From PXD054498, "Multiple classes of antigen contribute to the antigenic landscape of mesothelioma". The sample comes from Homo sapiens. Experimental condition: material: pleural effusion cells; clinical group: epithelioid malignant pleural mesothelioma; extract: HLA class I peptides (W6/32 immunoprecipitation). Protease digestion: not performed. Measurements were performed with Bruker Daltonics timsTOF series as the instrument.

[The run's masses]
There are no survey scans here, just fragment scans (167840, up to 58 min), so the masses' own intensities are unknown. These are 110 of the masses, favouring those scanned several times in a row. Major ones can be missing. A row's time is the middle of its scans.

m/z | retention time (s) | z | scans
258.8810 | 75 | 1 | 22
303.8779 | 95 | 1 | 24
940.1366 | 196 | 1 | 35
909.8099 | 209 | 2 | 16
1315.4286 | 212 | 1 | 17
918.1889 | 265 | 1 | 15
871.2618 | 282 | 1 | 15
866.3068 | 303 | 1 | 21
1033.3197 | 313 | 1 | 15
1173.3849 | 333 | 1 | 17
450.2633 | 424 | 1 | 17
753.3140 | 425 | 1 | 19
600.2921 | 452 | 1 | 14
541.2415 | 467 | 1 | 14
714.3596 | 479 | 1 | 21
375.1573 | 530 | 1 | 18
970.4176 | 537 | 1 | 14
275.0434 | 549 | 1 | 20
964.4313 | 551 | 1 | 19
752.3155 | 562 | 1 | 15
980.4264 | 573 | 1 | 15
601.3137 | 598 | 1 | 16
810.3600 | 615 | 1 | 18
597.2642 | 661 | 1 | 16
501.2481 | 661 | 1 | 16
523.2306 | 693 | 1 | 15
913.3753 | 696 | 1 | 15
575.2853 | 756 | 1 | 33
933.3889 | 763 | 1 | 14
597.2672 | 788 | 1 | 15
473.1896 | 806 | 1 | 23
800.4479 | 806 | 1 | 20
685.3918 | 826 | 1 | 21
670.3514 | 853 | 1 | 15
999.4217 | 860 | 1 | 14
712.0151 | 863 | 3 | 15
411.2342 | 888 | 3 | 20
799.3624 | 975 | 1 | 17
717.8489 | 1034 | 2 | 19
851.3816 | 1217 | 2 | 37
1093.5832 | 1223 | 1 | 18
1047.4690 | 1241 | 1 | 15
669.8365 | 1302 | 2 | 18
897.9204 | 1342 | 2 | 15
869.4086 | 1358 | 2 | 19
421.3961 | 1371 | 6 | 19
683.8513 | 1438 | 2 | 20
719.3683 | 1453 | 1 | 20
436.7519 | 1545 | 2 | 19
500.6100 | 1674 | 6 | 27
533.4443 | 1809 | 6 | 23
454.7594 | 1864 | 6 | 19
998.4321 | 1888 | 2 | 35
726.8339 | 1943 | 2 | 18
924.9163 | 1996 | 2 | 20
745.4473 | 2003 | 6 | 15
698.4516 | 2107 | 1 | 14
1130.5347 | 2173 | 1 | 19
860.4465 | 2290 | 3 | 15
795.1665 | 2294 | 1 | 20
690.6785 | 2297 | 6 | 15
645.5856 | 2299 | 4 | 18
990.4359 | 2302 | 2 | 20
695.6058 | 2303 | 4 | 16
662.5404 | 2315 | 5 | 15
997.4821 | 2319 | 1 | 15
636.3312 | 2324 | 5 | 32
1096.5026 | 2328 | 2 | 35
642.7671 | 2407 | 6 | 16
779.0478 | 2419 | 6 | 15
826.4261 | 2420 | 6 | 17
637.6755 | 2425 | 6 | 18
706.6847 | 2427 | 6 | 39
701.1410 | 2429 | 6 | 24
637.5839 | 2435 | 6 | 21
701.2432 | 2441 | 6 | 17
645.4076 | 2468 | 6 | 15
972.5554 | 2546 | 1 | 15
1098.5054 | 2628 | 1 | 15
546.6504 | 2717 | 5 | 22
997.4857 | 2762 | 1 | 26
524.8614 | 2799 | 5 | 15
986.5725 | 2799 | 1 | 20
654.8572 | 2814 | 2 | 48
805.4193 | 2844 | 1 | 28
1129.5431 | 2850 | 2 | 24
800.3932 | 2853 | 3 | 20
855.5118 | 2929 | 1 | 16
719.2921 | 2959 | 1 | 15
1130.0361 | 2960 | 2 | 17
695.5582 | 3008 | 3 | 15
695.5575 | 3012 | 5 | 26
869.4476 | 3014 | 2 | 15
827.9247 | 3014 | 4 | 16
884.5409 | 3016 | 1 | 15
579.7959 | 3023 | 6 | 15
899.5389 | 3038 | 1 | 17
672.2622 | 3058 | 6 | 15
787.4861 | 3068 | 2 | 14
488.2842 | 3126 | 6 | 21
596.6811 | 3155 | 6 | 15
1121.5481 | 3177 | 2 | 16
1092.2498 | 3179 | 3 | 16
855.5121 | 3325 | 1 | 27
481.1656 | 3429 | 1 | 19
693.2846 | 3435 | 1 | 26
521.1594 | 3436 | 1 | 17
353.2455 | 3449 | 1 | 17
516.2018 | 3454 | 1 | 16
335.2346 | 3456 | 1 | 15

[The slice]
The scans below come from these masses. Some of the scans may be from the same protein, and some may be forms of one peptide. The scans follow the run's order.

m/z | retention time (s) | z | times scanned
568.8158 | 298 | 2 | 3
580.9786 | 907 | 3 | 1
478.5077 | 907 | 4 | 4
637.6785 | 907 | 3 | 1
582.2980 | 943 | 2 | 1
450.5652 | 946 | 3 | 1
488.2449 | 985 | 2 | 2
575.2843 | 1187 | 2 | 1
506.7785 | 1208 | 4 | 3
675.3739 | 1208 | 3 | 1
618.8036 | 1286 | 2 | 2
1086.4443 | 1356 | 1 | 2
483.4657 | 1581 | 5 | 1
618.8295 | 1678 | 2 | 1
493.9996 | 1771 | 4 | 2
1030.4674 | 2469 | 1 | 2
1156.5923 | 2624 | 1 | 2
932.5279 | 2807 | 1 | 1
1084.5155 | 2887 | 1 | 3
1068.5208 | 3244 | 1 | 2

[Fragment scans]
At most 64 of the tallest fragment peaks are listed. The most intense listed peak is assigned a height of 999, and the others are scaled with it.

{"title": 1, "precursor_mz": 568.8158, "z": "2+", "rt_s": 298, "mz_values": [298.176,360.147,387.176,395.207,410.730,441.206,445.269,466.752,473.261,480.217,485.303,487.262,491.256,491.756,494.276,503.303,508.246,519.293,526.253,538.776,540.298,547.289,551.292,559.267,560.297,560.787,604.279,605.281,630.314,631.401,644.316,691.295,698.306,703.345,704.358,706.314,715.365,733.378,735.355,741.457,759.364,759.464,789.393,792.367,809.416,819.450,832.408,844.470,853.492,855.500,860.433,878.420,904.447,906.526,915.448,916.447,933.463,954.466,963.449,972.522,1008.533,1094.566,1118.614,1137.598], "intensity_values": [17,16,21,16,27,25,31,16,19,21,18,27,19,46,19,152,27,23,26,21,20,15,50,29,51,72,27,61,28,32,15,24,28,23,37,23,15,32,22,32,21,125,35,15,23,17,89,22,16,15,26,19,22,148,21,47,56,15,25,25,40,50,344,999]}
Sequence: ETFQKVKEK (prob. 0.99)
From: Apolipoprotein C-I (APOC1, P02654)
Peaks accounted for:
m/z 360.147: b3-H2O
m/z 485.303: y4-H2O
m/z 503.303: y4
m/z 560.297: precursor-NH3^2+
m/z 631.401: y5
m/z 715.365: b6-H2O
m/z 733.378: b6
m/z 741.457: y6-H2O
m/z 759.464: y6
m/z 906.526: y7
m/z 972.522: b8-H2O

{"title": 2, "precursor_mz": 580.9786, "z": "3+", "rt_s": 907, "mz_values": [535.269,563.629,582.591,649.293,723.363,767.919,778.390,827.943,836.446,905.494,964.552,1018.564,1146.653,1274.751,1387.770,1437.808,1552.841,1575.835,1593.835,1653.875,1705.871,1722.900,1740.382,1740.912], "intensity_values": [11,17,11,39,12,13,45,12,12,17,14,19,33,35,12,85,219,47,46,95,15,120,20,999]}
Sequence: STDYKKLKKDRPDF (prob. 0.99)
From: NADH dehydrogenase [ubiquinone] 1 alpha subcomplex subunit 4-like 2 (NDUFA4L2, Q9NRX3)
Peaks accounted for:
m/z 649.293: y5
m/z 723.363: b6
m/z 767.919: y12-H2O^2+
m/z 836.446: b7
m/z 905.494: y7
m/z 964.552: b8
m/z 1018.564: y8
m/z 1146.653: y9
m/z 1274.751: y10
m/z 1437.808: y11
m/z 1552.841: y12
m/z 1575.835: b13
m/z 1653.875: y13
m/z 1740.912: precursor

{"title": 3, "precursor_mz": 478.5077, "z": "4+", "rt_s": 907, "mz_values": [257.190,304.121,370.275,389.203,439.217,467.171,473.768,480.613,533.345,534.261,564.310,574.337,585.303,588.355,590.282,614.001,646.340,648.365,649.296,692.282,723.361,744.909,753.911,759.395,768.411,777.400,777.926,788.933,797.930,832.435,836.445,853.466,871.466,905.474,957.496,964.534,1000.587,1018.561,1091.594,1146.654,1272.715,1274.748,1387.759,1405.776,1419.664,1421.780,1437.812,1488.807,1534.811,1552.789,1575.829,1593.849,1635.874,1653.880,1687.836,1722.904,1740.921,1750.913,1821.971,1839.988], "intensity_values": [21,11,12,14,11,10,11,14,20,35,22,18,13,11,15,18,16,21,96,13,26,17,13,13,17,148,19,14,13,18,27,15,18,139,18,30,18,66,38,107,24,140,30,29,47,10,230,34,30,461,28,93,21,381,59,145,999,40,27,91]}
Compared with scan 2, this peptide measures about 170.09 Da heavier. Recurring here: that scan's y5, y7, y8, y9, y10, y11 and y13.
Sequence: AVSTDYKKLKKDRPDF (prob. 0.99)
From: NADH dehydrogenase [ubiquinone] 1 alpha subcomplex subunit 4-like 2 (NDUFA4L2, Q9NRX3)
Peaks accounted for:
m/z 370.275: internal KKL
m/z 389.203: y6^2+
m/z 467.171: internal STDY
m/z 533.345: internal YKKL
m/z 534.261: y4
m/z 614.001: y15^3+
m/z 649.296: y5
m/z 768.411: y12-NH3^2+
m/z 905.474: y7
m/z 1018.561: y8
m/z 1146.654: y9
m/z 1274.748: y10
m/z 1437.812: y11
m/z 1534.811: y12-H2O
m/z 1635.874: y13-H2O
m/z 1653.880: y13
m/z 1722.904: y14-H2O
m/z 1740.921: y14
m/z 1821.971: y15-H2O
m/z 1839.988: y15

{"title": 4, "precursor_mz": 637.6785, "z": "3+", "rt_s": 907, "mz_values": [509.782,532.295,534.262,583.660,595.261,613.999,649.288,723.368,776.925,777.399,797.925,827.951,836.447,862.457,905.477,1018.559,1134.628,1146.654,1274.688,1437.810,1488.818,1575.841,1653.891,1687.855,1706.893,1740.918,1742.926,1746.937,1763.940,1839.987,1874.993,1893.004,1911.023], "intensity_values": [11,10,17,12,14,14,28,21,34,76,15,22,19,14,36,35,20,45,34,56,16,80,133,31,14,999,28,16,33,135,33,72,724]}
The same neutral mass as scan 3, in a different charge state and at about the same time. The peaks in common include that scan's y7, y8, y9, y11, y13, y14, y15 and y15^3+.
Sequence: AVSTDYKKLKKDRPDF (prob. 0.99)
From: NADH dehydrogenase [ubiquinone] 1 alpha subcomplex subunit 4-like 2 (NDUFA4L2, Q9NRX3)
Peaks accounted for:
m/z 509.782: y8^2+
m/z 534.262: y4
m/z 613.999: y15^3+
m/z 649.288: y5
m/z 776.925: y12^2+
m/z 862.457: y14-NH3^2+
m/z 905.477: y7
m/z 1018.559: y8
m/z 1134.628: b10
m/z 1146.654: y9
m/z 1437.810: y11
m/z 1653.891: y13
m/z 1740.918: y14
m/z 1839.987: y15
m/z 1911.023: precursor

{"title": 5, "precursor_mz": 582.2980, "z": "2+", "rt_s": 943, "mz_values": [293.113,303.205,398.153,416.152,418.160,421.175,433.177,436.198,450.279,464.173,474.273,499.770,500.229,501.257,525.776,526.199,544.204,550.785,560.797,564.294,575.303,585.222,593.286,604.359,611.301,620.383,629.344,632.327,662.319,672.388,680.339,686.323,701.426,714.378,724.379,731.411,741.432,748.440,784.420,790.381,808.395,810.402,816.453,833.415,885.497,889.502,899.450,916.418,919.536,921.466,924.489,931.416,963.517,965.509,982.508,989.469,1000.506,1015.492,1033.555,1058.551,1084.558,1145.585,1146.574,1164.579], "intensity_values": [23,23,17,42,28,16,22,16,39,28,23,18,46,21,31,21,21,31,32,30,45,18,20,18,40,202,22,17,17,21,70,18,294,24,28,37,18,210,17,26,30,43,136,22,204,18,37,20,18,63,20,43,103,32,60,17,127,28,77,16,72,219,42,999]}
Sequence: YDHQGIFKR (prob. 0.99)
From: Dehydrodolichyl diphosphate synthase complex subunit NUS1 (NUS1, Q96E22)
Peaks accounted for:
m/z 303.205: y2
m/z 416.152: b3
m/z 450.279: y3
m/z 526.199: b4-H2O
m/z 544.204: b4
m/z 620.383: y5
m/z 731.411: y6-NH3
m/z 748.440: y6
m/z 885.497: y7
m/z 982.508: y8-H2O
m/z 989.469: b8
m/z 1000.506: y8
Looks chimeric with: NSFDPSKITR (2+), giving b4 464.173, y6 701.426, y7 816.453, y8 963.517

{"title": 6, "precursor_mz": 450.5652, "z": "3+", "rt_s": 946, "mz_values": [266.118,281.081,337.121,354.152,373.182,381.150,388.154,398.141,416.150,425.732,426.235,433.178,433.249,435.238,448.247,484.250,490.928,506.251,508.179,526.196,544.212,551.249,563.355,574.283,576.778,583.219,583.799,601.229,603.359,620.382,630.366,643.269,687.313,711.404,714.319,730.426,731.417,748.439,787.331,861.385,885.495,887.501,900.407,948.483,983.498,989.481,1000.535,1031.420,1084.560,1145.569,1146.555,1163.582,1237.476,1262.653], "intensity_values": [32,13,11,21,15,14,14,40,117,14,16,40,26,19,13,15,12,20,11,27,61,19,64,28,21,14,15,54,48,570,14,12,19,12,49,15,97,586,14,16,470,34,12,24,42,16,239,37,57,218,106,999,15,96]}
Compared with scan 5, the neutral mass is about 186.09 Da heavier. Recurring here: scan 5's y5, y6 and y7.
Sequence: SVYDHQGIFKR (prob. 0.99)
From: Dehydrodolichyl diphosphate synthase complex subunit NUS1 (NUS1, Q96E22)
Peaks accounted for:
m/z 266.118: internal HQ
m/z 381.150: internal DHQ
m/z 416.150: internal YDH
m/z 433.249: y3-NH3
m/z 544.212: internal YDHQ
m/z 563.355: y4
m/z 603.359: y5-NH3
m/z 620.382: y5
m/z 731.417: y6-NH3
m/z 748.439: y6
m/z 787.331: b7
m/z 885.495: y7
m/z 900.407: b8
m/z 983.498: y8-NH3
m/z 1145.569: y9-H2O
m/z 1146.555: y9-NH3
m/z 1163.582: y9
m/z 1262.653: y10

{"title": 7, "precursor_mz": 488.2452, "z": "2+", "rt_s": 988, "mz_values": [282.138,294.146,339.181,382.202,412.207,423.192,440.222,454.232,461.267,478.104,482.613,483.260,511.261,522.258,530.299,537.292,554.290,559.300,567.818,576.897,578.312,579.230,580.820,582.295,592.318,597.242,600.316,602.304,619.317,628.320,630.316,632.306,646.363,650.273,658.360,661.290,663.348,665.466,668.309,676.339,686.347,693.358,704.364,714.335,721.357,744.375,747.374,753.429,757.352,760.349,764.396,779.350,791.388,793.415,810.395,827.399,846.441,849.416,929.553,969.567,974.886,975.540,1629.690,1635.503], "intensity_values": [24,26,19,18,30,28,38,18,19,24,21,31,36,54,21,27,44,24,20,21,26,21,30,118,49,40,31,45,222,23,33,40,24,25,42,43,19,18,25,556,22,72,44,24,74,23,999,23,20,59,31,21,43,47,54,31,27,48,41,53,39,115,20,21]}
Sequence: EVAGPREAF (prob. 0.99)
From: Zinc finger and SCAN domain-containing protein 29 (ZSCAN29, Q8IWY8)
Peaks accounted for:
m/z 282.138: b3-H2O
m/z 440.222: internal GPRE
m/z 454.232: b5
m/z 522.258: y4
m/z 592.318: b6-H2O
m/z 619.317: y5
m/z 676.339: y6
m/z 721.357: b7-H2O
m/z 747.374: y7
m/z 810.395: b8
m/z 846.441: y8

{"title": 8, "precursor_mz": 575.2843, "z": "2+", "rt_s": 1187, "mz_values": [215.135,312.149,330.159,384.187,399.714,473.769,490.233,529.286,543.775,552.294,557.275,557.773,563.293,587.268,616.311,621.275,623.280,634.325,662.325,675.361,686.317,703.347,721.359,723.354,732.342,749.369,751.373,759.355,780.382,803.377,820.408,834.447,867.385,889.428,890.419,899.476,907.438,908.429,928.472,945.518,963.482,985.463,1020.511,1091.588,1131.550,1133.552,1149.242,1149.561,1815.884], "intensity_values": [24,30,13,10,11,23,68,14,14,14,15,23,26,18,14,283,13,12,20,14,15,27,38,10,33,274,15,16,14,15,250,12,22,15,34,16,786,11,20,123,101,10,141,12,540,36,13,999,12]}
Sequence: ELSAKMREW (prob. 0.99)
From: Apolipoprotein C-I (APOC1, P02654)
Peaks accounted for:
m/z 215.135: a2
m/z 312.149: b3-H2O
m/z 330.159: b3
m/z 399.714: b7-H2O^2+
m/z 490.233: y3
m/z 529.286: b5
m/z 621.275: y4
m/z 732.342: y5-NH3
m/z 749.369: y5
m/z 803.377: y6-NH3
m/z 820.408: y6
m/z 889.428: y7-H2O
m/z 890.419: y7-NH3
m/z 907.438: y7
m/z 908.429: y7 isotope
m/z 928.472: b8-NH3
m/z 1020.511: y8
m/z 1149.561: precursor

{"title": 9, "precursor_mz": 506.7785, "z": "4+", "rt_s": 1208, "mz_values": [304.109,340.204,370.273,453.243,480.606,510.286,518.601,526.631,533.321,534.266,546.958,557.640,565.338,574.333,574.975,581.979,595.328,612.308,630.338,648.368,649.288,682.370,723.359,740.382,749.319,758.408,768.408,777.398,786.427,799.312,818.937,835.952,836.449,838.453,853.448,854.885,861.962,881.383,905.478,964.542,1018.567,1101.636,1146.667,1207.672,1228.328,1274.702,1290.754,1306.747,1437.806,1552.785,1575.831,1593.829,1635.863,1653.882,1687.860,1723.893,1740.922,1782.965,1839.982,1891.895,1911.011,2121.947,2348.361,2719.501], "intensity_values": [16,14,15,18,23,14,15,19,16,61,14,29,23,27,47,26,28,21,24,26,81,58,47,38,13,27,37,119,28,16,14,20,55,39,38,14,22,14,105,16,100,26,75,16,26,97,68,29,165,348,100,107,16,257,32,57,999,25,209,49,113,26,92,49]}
Compared with scan 4, the neutral mass is about 113.07 Da heavier. Recurring here: scan 4's y5, y7, y8, y9, y11, y13, y14 and y15.
Sequence: LAVSTDYKKLKKDRPDF (prob. 0.99)
From: NADH dehydrogenase [ubiquinone] 1 alpha subcomplex subunit 4-like 2 (NDUFA4L2, Q9NRX3)
Peaks accounted for:
m/z 304.109: internal STD
m/z 370.273: internal KKL
m/z 453.243: y7^2+
m/z 534.266: y4
m/z 649.288: y5
m/z 768.408: y12-NH3^2+
m/z 777.398: y6
m/z 818.937: y13-NH3^2+
m/z 861.962: y14-H2O^2+
m/z 905.478: y7
m/z 1018.567: y8
m/z 1101.636: b10-H2O
m/z 1146.667: y9
m/z 1437.806: y11
m/z 1635.863: y13-H2O
m/z 1653.882: y13
m/z 1723.893: y14-NH3
m/z 1740.922: y14
m/z 1839.982: y15
m/z 1911.011: y16

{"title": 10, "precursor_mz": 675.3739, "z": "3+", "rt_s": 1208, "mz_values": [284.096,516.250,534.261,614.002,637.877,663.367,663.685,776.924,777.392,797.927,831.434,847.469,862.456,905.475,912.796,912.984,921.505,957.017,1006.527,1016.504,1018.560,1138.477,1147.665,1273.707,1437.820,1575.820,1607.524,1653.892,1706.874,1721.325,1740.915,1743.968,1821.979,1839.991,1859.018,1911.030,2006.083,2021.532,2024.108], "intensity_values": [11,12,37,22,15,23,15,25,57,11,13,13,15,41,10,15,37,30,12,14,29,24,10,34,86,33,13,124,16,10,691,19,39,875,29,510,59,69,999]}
The same neutral mass as scan 9, at another charge and at about the same time. Recurring here: that scan's y6, y7, y8, y11, y13, y14, y15 and y16.
Sequence: LAVSTDYKKLKKDRPDF (prob. 0.99)
From: NADH dehydrogenase [ubiquinone] 1 alpha subcomplex subunit 4-like 2 (NDUFA4L2, Q9NRX3)
Peaks accounted for:
m/z 516.250: y4-H2O
m/z 534.261: y4
m/z 614.002: y15^3+
m/z 637.877: y10^2+
m/z 776.924: y12^2+
m/z 777.392: y6
m/z 862.456: y14-NH3^2+
m/z 905.475: y7
m/z 921.505: b16-NH3^2+
m/z 1006.527: b9
m/z 1018.560: y8
m/z 1437.820: y11
m/z 1653.892: y13
m/z 1740.915: y14
m/z 1743.968: b15
m/z 1821.979: y15-H2O
m/z 1839.991: y15
m/z 1859.018: b16
m/z 1911.030: y16
m/z 2024.108: precursor

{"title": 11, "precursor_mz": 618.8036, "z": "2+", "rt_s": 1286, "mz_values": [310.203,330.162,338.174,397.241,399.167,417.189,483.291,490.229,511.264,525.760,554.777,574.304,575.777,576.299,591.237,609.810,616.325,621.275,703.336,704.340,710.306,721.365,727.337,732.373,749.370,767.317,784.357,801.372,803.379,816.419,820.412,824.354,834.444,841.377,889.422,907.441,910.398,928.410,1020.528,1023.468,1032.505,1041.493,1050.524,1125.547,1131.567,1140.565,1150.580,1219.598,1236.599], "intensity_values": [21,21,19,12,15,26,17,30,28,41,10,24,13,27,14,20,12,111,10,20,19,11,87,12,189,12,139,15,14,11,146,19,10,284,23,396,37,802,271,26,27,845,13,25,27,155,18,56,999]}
Against scan 8, this peptide measures about 87.04 Da heavier. The peaks in common include that scan's y3, y4, y5, y6, y7 and y8. Moved by the same mass: that scan's b3 to 417.189 (b4 here), b5 to 616.325 (b6 here).
Sequence: SELSAKMREW (prob. 0.99)
From: Apolipoprotein C-I (APOC1, P02654)
Peaks accounted for:
m/z 330.162: b3
m/z 417.189: b4
m/z 490.229: y3
m/z 616.325: b6
m/z 621.275: y4
m/z 749.370: y5
m/z 803.379: y6-NH3
m/z 820.412: y6
m/z 889.422: y7-H2O
m/z 907.441: y7
m/z 1020.528: y8
m/z 1032.505: b9
m/z 1131.567: y9-H2O
m/z 1236.599: precursor

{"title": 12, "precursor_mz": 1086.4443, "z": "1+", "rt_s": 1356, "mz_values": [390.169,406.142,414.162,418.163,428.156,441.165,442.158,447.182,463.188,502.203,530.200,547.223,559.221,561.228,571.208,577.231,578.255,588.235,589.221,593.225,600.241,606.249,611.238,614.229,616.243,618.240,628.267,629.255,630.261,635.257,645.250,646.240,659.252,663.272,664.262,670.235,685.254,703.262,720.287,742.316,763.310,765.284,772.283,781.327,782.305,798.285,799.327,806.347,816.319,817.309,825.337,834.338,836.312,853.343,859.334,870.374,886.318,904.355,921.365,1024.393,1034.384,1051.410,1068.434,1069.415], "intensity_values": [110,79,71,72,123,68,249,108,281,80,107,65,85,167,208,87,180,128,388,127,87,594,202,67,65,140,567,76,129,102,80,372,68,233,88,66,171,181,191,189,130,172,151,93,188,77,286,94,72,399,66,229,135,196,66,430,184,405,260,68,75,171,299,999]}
Sequence: SEAGNFGGNSF (prob. 0.99)
From: Replication protein A 32 kDa subunit (RPA2, P15927)
Peaks accounted for:
m/z 390.169: internal AGNF
m/z 441.165: b5-H2O
m/z 442.158: b5-NH3
m/z 463.188: y5-H2O
m/z 578.255: a6
m/z 588.235: b6-H2O
m/z 589.221: b6-NH3
m/z 606.249: b6
m/z 611.238: y6-NH3
m/z 628.267: y6
m/z 645.250: b7-H2O
m/z 646.240: b7-NH3
m/z 663.272: b7
m/z 703.262: b8-NH3
m/z 720.287: b8
m/z 742.316: y7
m/z 781.327: y8-H2O
m/z 782.305: y8-NH3
m/z 799.327: y8
m/z 806.347: a9
m/z 816.319: b9-H2O
m/z 817.309: b9-NH3
m/z 834.338: b9
m/z 853.343: y9-NH3
m/z 870.374: y9
m/z 904.355: b10-NH3
m/z 921.365: b10
m/z 1068.434: precursor-H2O
m/z 1069.415: precursor-NH3

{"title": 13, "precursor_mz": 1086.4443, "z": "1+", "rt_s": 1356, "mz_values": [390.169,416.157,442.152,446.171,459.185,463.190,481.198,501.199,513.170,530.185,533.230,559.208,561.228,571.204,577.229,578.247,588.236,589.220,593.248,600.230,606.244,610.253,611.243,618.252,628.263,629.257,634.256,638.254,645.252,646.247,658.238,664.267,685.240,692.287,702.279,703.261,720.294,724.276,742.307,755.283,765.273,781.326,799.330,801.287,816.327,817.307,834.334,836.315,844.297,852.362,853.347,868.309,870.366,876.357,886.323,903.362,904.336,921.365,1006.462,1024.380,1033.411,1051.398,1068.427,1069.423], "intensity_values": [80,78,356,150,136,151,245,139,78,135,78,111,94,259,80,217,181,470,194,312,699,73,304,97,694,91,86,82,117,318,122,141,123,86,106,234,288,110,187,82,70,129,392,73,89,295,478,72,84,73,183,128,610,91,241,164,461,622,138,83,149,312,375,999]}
Same precursor as scan 12 and at about the same time. The peaks in common include scan 12's b6, b8, b9, b10, y6, y7, y8 and y9.
Sequence: SEAGNFGGNSF (prob. 0.99)
From: Replication protein A 32 kDa subunit (RPA2, P15927)
Peaks accounted for:
m/z 390.169: internal AGNF
m/z 442.152: b5-NH3
m/z 459.185: b5
m/z 463.190: y5-H2O
m/z 481.198: y5
m/z 578.247: a6
m/z 588.236: b6-H2O
m/z 589.220: b6-NH3
m/z 606.244: b6
m/z 610.253: y6-H2O
m/z 611.243: y6-NH3
m/z 628.263: y6
m/z 629.257: y6 isotope
m/z 645.252: b7-H2O
m/z 646.247: b7-NH3
m/z 692.287: a8
m/z 702.279: b8-H2O
m/z 703.261: b8-NH3
m/z 720.294: b8
m/z 742.307: y7
m/z 781.326: y8-H2O
m/z 799.330: y8
m/z 816.327: b9-H2O
m/z 817.307: b9-NH3
m/z 834.334: b9
m/z 852.362: y9-H2O
m/z 853.347: y9-NH3
m/z 870.366: y9
m/z 903.362: b10-H2O
m/z 904.336: b10-NH3
m/z 921.365: b10
m/z 1068.427: precursor-H2O
m/z 1069.423: precursor-NH3

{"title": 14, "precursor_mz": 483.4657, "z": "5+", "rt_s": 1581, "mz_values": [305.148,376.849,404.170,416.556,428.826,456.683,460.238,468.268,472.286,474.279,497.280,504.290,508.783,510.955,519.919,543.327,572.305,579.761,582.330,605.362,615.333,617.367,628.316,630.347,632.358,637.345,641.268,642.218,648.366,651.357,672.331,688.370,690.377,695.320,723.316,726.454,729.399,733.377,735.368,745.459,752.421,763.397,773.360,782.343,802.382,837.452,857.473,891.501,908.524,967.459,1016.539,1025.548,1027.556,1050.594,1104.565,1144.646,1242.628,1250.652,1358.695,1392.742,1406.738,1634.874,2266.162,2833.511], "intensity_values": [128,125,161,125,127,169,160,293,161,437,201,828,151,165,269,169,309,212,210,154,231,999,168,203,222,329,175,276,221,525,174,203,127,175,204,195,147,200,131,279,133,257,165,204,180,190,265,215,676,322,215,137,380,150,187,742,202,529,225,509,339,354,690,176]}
Sequence: FTRVFQNKTFHVYKLSRNK (prob. 0.99)
From: Protein C-mannosyl-transferase DPY19L3 (DPY19L3, Q6ZPD9)
Peaks accounted for:
m/z 504.290: b4
m/z 617.367: y5
m/z 637.345: b15^3+
m/z 651.357: b5
m/z 688.370: y11-NH3^2+
m/z 745.459: y6
m/z 752.421: y12-NH3^2+
m/z 891.501: y7-NH3
m/z 908.524: y7
m/z 1104.565: b9-H2O
m/z 1144.646: y9
m/z 1392.742: y11
m/z 1406.738: b11
m/z 1634.874: y13

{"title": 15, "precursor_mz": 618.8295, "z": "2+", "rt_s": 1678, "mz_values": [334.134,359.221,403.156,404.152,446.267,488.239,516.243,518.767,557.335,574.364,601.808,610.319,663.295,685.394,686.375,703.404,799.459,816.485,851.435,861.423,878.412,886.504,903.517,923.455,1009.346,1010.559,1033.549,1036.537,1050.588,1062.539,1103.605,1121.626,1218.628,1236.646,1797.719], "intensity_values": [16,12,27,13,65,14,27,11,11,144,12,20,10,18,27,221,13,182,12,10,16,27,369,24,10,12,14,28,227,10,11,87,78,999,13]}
Sequence: DAFSLEKSLAR (prob. 0.99)
From: Zinc finger protein 687 (ZNF687, Q8N1G0)
Peaks accounted for:
m/z 334.134: b3
m/z 403.156: b4-H2O
m/z 404.152: b4-H2O isotope
m/z 446.267: y4
m/z 516.243: b5-H2O
m/z 557.335: y5-NH3
m/z 574.364: y5
m/z 610.319: precursor-NH3^2+
m/z 663.295: b6
m/z 685.394: y6-H2O
m/z 686.375: y6-NH3
m/z 703.404: y6
m/z 799.459: y7-NH3
m/z 816.485: y7
m/z 878.412: b8
m/z 886.504: y8-NH3
m/z 903.517: y8
m/z 1033.549: y9-NH3
m/z 1050.588: y9
m/z 1062.539: b10
m/z 1103.605: y10-H2O
m/z 1121.626: y10
m/z 1236.646: precursor

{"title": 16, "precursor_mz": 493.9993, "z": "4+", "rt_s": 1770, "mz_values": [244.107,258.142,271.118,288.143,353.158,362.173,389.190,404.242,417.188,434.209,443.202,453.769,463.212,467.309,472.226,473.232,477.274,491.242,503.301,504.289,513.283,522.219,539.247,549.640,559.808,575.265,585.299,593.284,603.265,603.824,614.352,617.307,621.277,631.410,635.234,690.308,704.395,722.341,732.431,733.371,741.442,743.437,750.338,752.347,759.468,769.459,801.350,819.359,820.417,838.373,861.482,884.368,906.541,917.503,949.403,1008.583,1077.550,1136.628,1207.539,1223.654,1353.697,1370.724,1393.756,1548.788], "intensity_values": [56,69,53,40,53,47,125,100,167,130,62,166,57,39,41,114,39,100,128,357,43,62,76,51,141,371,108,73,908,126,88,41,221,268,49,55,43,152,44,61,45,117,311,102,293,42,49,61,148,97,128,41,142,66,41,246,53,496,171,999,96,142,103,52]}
Against scan 1, this peptide measures about 836.35 Da heavier. Recurring here: that scan's y4, y5, y6 and y7.
Sequence: MREWFSETFQKVKEK (prob. 0.99)
From: Apolipoprotein C-I (APOC1, P02654)
Peaks accounted for:
m/z 258.142: y2-H2O
m/z 271.118: b2-NH3
m/z 288.143: b2
m/z 389.190: a3
m/z 404.242: y3
m/z 417.188: b3
m/z 453.769: y7^2+
m/z 472.226: internal REW
m/z 503.301: y4
m/z 504.289: y8^2+
m/z 559.808: y9-H2O^2+
m/z 575.265: a4
m/z 603.265: b4
m/z 603.824: y10-NH3^2+
m/z 631.410: y5
m/z 722.341: a5
m/z 741.442: y6-H2O
m/z 750.338: b5
m/z 759.468: y6
m/z 819.359: b6-H2O
m/z 906.541: y7
m/z 949.403: b7-NH3
m/z 1136.628: y9
m/z 1223.654: y10
m/z 1353.697: y11-NH3
m/z 1370.724: y11

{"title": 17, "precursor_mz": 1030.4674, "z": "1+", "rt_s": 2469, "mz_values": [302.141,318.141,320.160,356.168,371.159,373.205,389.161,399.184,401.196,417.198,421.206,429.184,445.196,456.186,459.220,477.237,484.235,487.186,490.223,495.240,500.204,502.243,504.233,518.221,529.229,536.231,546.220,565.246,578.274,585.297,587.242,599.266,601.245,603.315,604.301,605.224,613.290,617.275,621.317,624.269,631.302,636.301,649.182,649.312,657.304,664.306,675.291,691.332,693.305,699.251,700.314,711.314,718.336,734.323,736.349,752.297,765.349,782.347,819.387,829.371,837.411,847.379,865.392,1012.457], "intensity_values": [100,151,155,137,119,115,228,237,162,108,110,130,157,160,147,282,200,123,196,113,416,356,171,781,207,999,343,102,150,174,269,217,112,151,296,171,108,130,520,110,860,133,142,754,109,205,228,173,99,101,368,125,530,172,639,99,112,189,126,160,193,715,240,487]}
Sequence: FTATDLSEF (prob. 0.99)
From: 3-ketoacyl-CoA thiolase, mitochondrial (ACAA2, P42765)
Peaks accounted for:
m/z 320.160: b3
m/z 389.161: internal TATD
m/z 401.196: internal ATDL
m/z 417.198: internal TDLS
m/z 421.206: b4
m/z 445.196: internal DLSE
m/z 477.237: y4-H2O
m/z 495.240: y4
m/z 518.221: b5-H2O
m/z 536.231: b5
m/z 621.317: a6
m/z 631.302: b6-H2O
m/z 649.312: b6
m/z 693.305: y6-H2O
m/z 711.314: y6
m/z 718.336: b7-H2O
m/z 736.349: b7
m/z 782.347: y7
m/z 847.379: b8-H2O
m/z 865.392: b8
m/z 1012.457: precursor-H2O

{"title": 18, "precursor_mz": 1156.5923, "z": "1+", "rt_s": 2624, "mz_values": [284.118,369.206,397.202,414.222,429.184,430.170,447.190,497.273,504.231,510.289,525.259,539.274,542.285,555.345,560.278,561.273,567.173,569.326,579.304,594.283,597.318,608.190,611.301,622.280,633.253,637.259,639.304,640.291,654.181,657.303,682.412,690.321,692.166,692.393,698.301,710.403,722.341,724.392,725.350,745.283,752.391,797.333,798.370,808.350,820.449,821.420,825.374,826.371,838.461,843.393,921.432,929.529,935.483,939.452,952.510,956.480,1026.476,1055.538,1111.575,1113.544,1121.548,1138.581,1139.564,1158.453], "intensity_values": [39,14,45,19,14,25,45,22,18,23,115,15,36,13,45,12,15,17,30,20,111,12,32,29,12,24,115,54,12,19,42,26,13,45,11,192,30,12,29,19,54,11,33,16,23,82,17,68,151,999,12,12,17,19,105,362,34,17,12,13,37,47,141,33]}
Sequence: TVLPGEIQNW (prob. 0.99)
From: Zinc finger and SCAN domain-containing protein 29 (ZSCAN29, Q8IWY8)
Peaks accounted for:
m/z 284.118: internal PGE
m/z 397.202: internal LPGE
m/z 429.184: y3-H2O
m/z 447.190: y3
m/z 525.259: internal PGEIQ
m/z 560.278: y4
m/z 561.273: y4 isotope
m/z 569.326: a6
m/z 579.304: b6-H2O
m/z 597.318: b6
m/z 639.304: internal PGEIQN
m/z 682.412: a7
m/z 692.393: b7-H2O
m/z 710.403: b7
m/z 820.449: b8-H2O
m/z 821.420: b8-NH3
m/z 825.374: y7-H2O
m/z 826.371: y7-NH3
m/z 838.461: b8
m/z 843.393: y7
m/z 935.483: b9-NH3
m/z 939.452: y8-NH3
m/z 952.510: b9
m/z 956.480: y8
m/z 1055.538: y9
m/z 1138.581: precursor-H2O
m/z 1139.564: precursor-NH3

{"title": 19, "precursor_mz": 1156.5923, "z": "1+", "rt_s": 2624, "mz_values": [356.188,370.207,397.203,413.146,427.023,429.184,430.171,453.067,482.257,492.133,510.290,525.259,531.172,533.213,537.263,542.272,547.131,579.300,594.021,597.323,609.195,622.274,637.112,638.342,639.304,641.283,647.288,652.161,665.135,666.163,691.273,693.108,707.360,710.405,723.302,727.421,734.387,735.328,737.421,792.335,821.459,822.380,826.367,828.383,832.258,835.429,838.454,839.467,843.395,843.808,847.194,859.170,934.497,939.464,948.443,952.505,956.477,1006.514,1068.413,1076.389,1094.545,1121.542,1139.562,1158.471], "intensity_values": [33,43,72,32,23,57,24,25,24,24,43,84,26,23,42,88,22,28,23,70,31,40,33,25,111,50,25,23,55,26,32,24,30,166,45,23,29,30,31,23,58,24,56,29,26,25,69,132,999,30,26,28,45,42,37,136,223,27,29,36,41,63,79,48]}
Same precursor as scan 18 and at about the same time. The peaks in common include scan 18's b6, b7, b9, y7 and y8.
Sequence: TVLPGEIQNW (prob. 0.99)
From: Zinc finger and SCAN domain-containing protein 29 (ZSCAN29, Q8IWY8)
Peaks accounted for:
m/z 356.188: internal IQN
m/z 397.203: internal LPGE
m/z 429.184: y3-H2O
m/z 525.259: internal PGEIQ
m/z 542.272: y4-H2O
m/z 597.323: b6
m/z 639.304: internal PGEIQN
m/z 710.405: b7
m/z 826.367: y7-NH3
m/z 843.395: y7
m/z 934.497: b9-H2O
m/z 952.505: b9
m/z 956.477: y8
m/z 1139.562: precursor-NH3

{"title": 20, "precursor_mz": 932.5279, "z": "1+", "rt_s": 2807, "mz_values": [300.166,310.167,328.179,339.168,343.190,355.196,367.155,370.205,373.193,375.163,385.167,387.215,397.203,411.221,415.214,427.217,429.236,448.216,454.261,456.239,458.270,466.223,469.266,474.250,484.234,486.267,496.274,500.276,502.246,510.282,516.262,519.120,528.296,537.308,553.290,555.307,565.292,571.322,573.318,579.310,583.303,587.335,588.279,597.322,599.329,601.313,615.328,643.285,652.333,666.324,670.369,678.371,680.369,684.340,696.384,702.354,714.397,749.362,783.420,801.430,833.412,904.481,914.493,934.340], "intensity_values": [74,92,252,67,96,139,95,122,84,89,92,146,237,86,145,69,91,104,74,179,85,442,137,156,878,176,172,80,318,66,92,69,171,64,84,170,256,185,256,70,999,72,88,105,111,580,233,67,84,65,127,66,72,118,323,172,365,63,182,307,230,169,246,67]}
Sequence: EVVSSVLSL (prob. 0.95)
From: HAUS augmin-like complex subunit 6 (HAUS6, Q7Z4H7)
Peaks accounted for:
m/z 387.215: a4
m/z 397.203: b4-H2O
m/z 415.214: b4
m/z 474.250: a5
m/z 484.234: b5-H2O
m/z 502.246: b5
m/z 573.318: a6
m/z 583.303: b6-H2O
m/z 587.335: y6-H2O
m/z 601.313: b6
m/z 696.384: b7-H2O
m/z 714.397: b7
m/z 783.420: b8-H2O
m/z 801.430: b8

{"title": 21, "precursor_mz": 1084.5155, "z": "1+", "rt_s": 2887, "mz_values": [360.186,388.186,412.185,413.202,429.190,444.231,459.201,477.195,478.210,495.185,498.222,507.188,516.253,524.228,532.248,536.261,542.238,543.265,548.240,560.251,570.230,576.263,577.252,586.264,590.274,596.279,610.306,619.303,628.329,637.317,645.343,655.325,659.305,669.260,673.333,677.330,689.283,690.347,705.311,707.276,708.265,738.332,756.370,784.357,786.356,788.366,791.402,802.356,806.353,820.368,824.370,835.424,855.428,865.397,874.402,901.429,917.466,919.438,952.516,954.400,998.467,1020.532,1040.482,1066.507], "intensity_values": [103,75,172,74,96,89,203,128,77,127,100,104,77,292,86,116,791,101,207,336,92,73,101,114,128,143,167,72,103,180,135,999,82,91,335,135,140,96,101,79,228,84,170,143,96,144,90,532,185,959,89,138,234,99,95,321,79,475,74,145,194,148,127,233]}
Sequence: ELTDTIM(+15.99)VF (prob. 0.99)
From: FACT complex subunit SPT16 (SUPT16H, Q9Y5B9)
Peaks accounted for:
m/z 360.186: internal IM(+15.99)V
m/z 412.185: y3
m/z 459.201: b4
m/z 477.195: internal DTIM(+15.99)
m/z 532.248: a5
m/z 542.238: b5-H2O
m/z 560.251: b5
m/z 645.343: a6
m/z 655.325: b6-H2O
m/z 673.333: b6
m/z 756.370: b7-CH4SO
m/z 802.356: b7-H2O
m/z 820.368: b7
m/z 824.370: y7-H2O
m/z 855.428: b8-CH4SO
m/z 901.429: b8-H2O
m/z 919.438: b8
m/z 1066.507: precursor-H2O

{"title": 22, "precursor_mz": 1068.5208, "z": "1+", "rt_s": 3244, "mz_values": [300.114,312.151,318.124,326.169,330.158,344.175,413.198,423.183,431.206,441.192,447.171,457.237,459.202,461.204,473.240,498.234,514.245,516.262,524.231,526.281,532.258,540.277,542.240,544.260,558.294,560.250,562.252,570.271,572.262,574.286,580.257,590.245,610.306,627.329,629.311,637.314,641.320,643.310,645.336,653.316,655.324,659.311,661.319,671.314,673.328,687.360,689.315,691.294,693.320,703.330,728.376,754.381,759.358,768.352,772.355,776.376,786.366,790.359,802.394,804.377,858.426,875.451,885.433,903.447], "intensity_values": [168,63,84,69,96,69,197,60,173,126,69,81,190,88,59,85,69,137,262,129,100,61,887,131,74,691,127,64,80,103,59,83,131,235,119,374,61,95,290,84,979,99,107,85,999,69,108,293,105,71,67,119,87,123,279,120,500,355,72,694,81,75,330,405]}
Against scan 21, the neutral mass is about 15.99 Da lighter. Shared peaks include scan 21's b4, b5 and b6. Shifted by that mass: scan 21's b7 to 804.377, b8 to 903.447.
Sequence: ELTDTIMVF (prob. 0.99)
From: FACT complex subunit SPT16 (SUPT16H, Q9Y5B9)
Peaks accounted for:
m/z 300.114: internal TDT-H2O
m/z 312.151: internal LTD-H2O
m/z 318.124: internal TDT
m/z 330.158: internal LTD
m/z 344.175: b3
m/z 431.206: a4
m/z 441.192: b4-H2O
m/z 459.202: b4
m/z 461.204: internal DTIM
m/z 532.258: a5
m/z 542.240: b5-H2O
m/z 560.250: b5
m/z 610.306: y5
m/z 645.336: a6
m/z 655.324: b6-H2O
m/z 673.328: b6
m/z 776.376: a7
m/z 786.366: b7-H2O
m/z 804.377: b7
m/z 875.451: a8
m/z 885.433: b8-H2O
m/z 903.447: b8

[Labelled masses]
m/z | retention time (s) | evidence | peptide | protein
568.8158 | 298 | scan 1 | ETFQKVKEK | APOC1
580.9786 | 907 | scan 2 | STDYKKLKKDRPDF | NDUFA4L2
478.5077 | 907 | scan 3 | AVSTDYKKLKKDRPDF | NDUFA4L2
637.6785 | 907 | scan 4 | AVSTDYKKLKKDRPDF | NDUFA4L2
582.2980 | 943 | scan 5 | YDHQGIFKR | NUS1
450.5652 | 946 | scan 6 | SVYDHQGIFKR | NUS1
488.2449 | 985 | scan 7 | EVAGPREAF | ZSCAN29
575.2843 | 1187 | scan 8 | ELSAKMREW | APOC1
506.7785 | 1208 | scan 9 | LAVSTDYKKLKKDRPDF | NDUFA4L2
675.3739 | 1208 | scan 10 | LAVSTDYKKLKKDRPDF | NDUFA4L2
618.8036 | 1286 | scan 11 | SELSAKMREW | APOC1
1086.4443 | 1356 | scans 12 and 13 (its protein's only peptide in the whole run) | SEAGNFGGNSF | RPA2 (rests on one peptide)
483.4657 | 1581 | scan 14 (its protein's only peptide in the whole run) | FTRVFQNKTFHVYKLSRNK | DPY19L3 (rests on one peptide)
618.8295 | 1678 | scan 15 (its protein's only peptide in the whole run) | DAFSLEKSLAR | ZNF687 (rests on one peptide)
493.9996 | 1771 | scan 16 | MREWFSETFQKVKEK | APOC1
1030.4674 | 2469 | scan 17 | FTATDLSEF | ACAA2
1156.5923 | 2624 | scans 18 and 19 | TVLPGEIQNW | ZSCAN29
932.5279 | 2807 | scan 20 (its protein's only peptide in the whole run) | EVVSSVLSL | HAUS6 (rests on one peptide)
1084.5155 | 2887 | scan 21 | ELTDTIM(+15.99)VF | SUPT16H
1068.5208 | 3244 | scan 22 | ELTDTIMVF | SUPT16H

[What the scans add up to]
- Scans 1, 8, 11 and 16: 4 peptides of Apolipoprotein C-I (APOC1, P02654). These scans cover residues 58-78 of its 83 residues.
- Scans 2, 3, 4, 9 and 10: 3 peptides of NADH dehydrogenase [ubiquinone] 1 alpha subcomplex subunit 4-like 2 (NDUFA4L2, Q9NRX3). These scans cover residues 71-87 of its 87 residues.
- Scans 5 and 6: 2 peptides of Dehydrodolichyl diphosphate synthase complex subunit NUS1 (NUS1, Q96E22). These scans cover residues 133-143 of its 293 residues.
- Scans 7, 18 and 19: 2 peptides of Zinc finger and SCAN domain-containing protein 29 (ZSCAN29, Q8IWY8). These scans cover residues 28-36 and 68-77 of its 852 residues.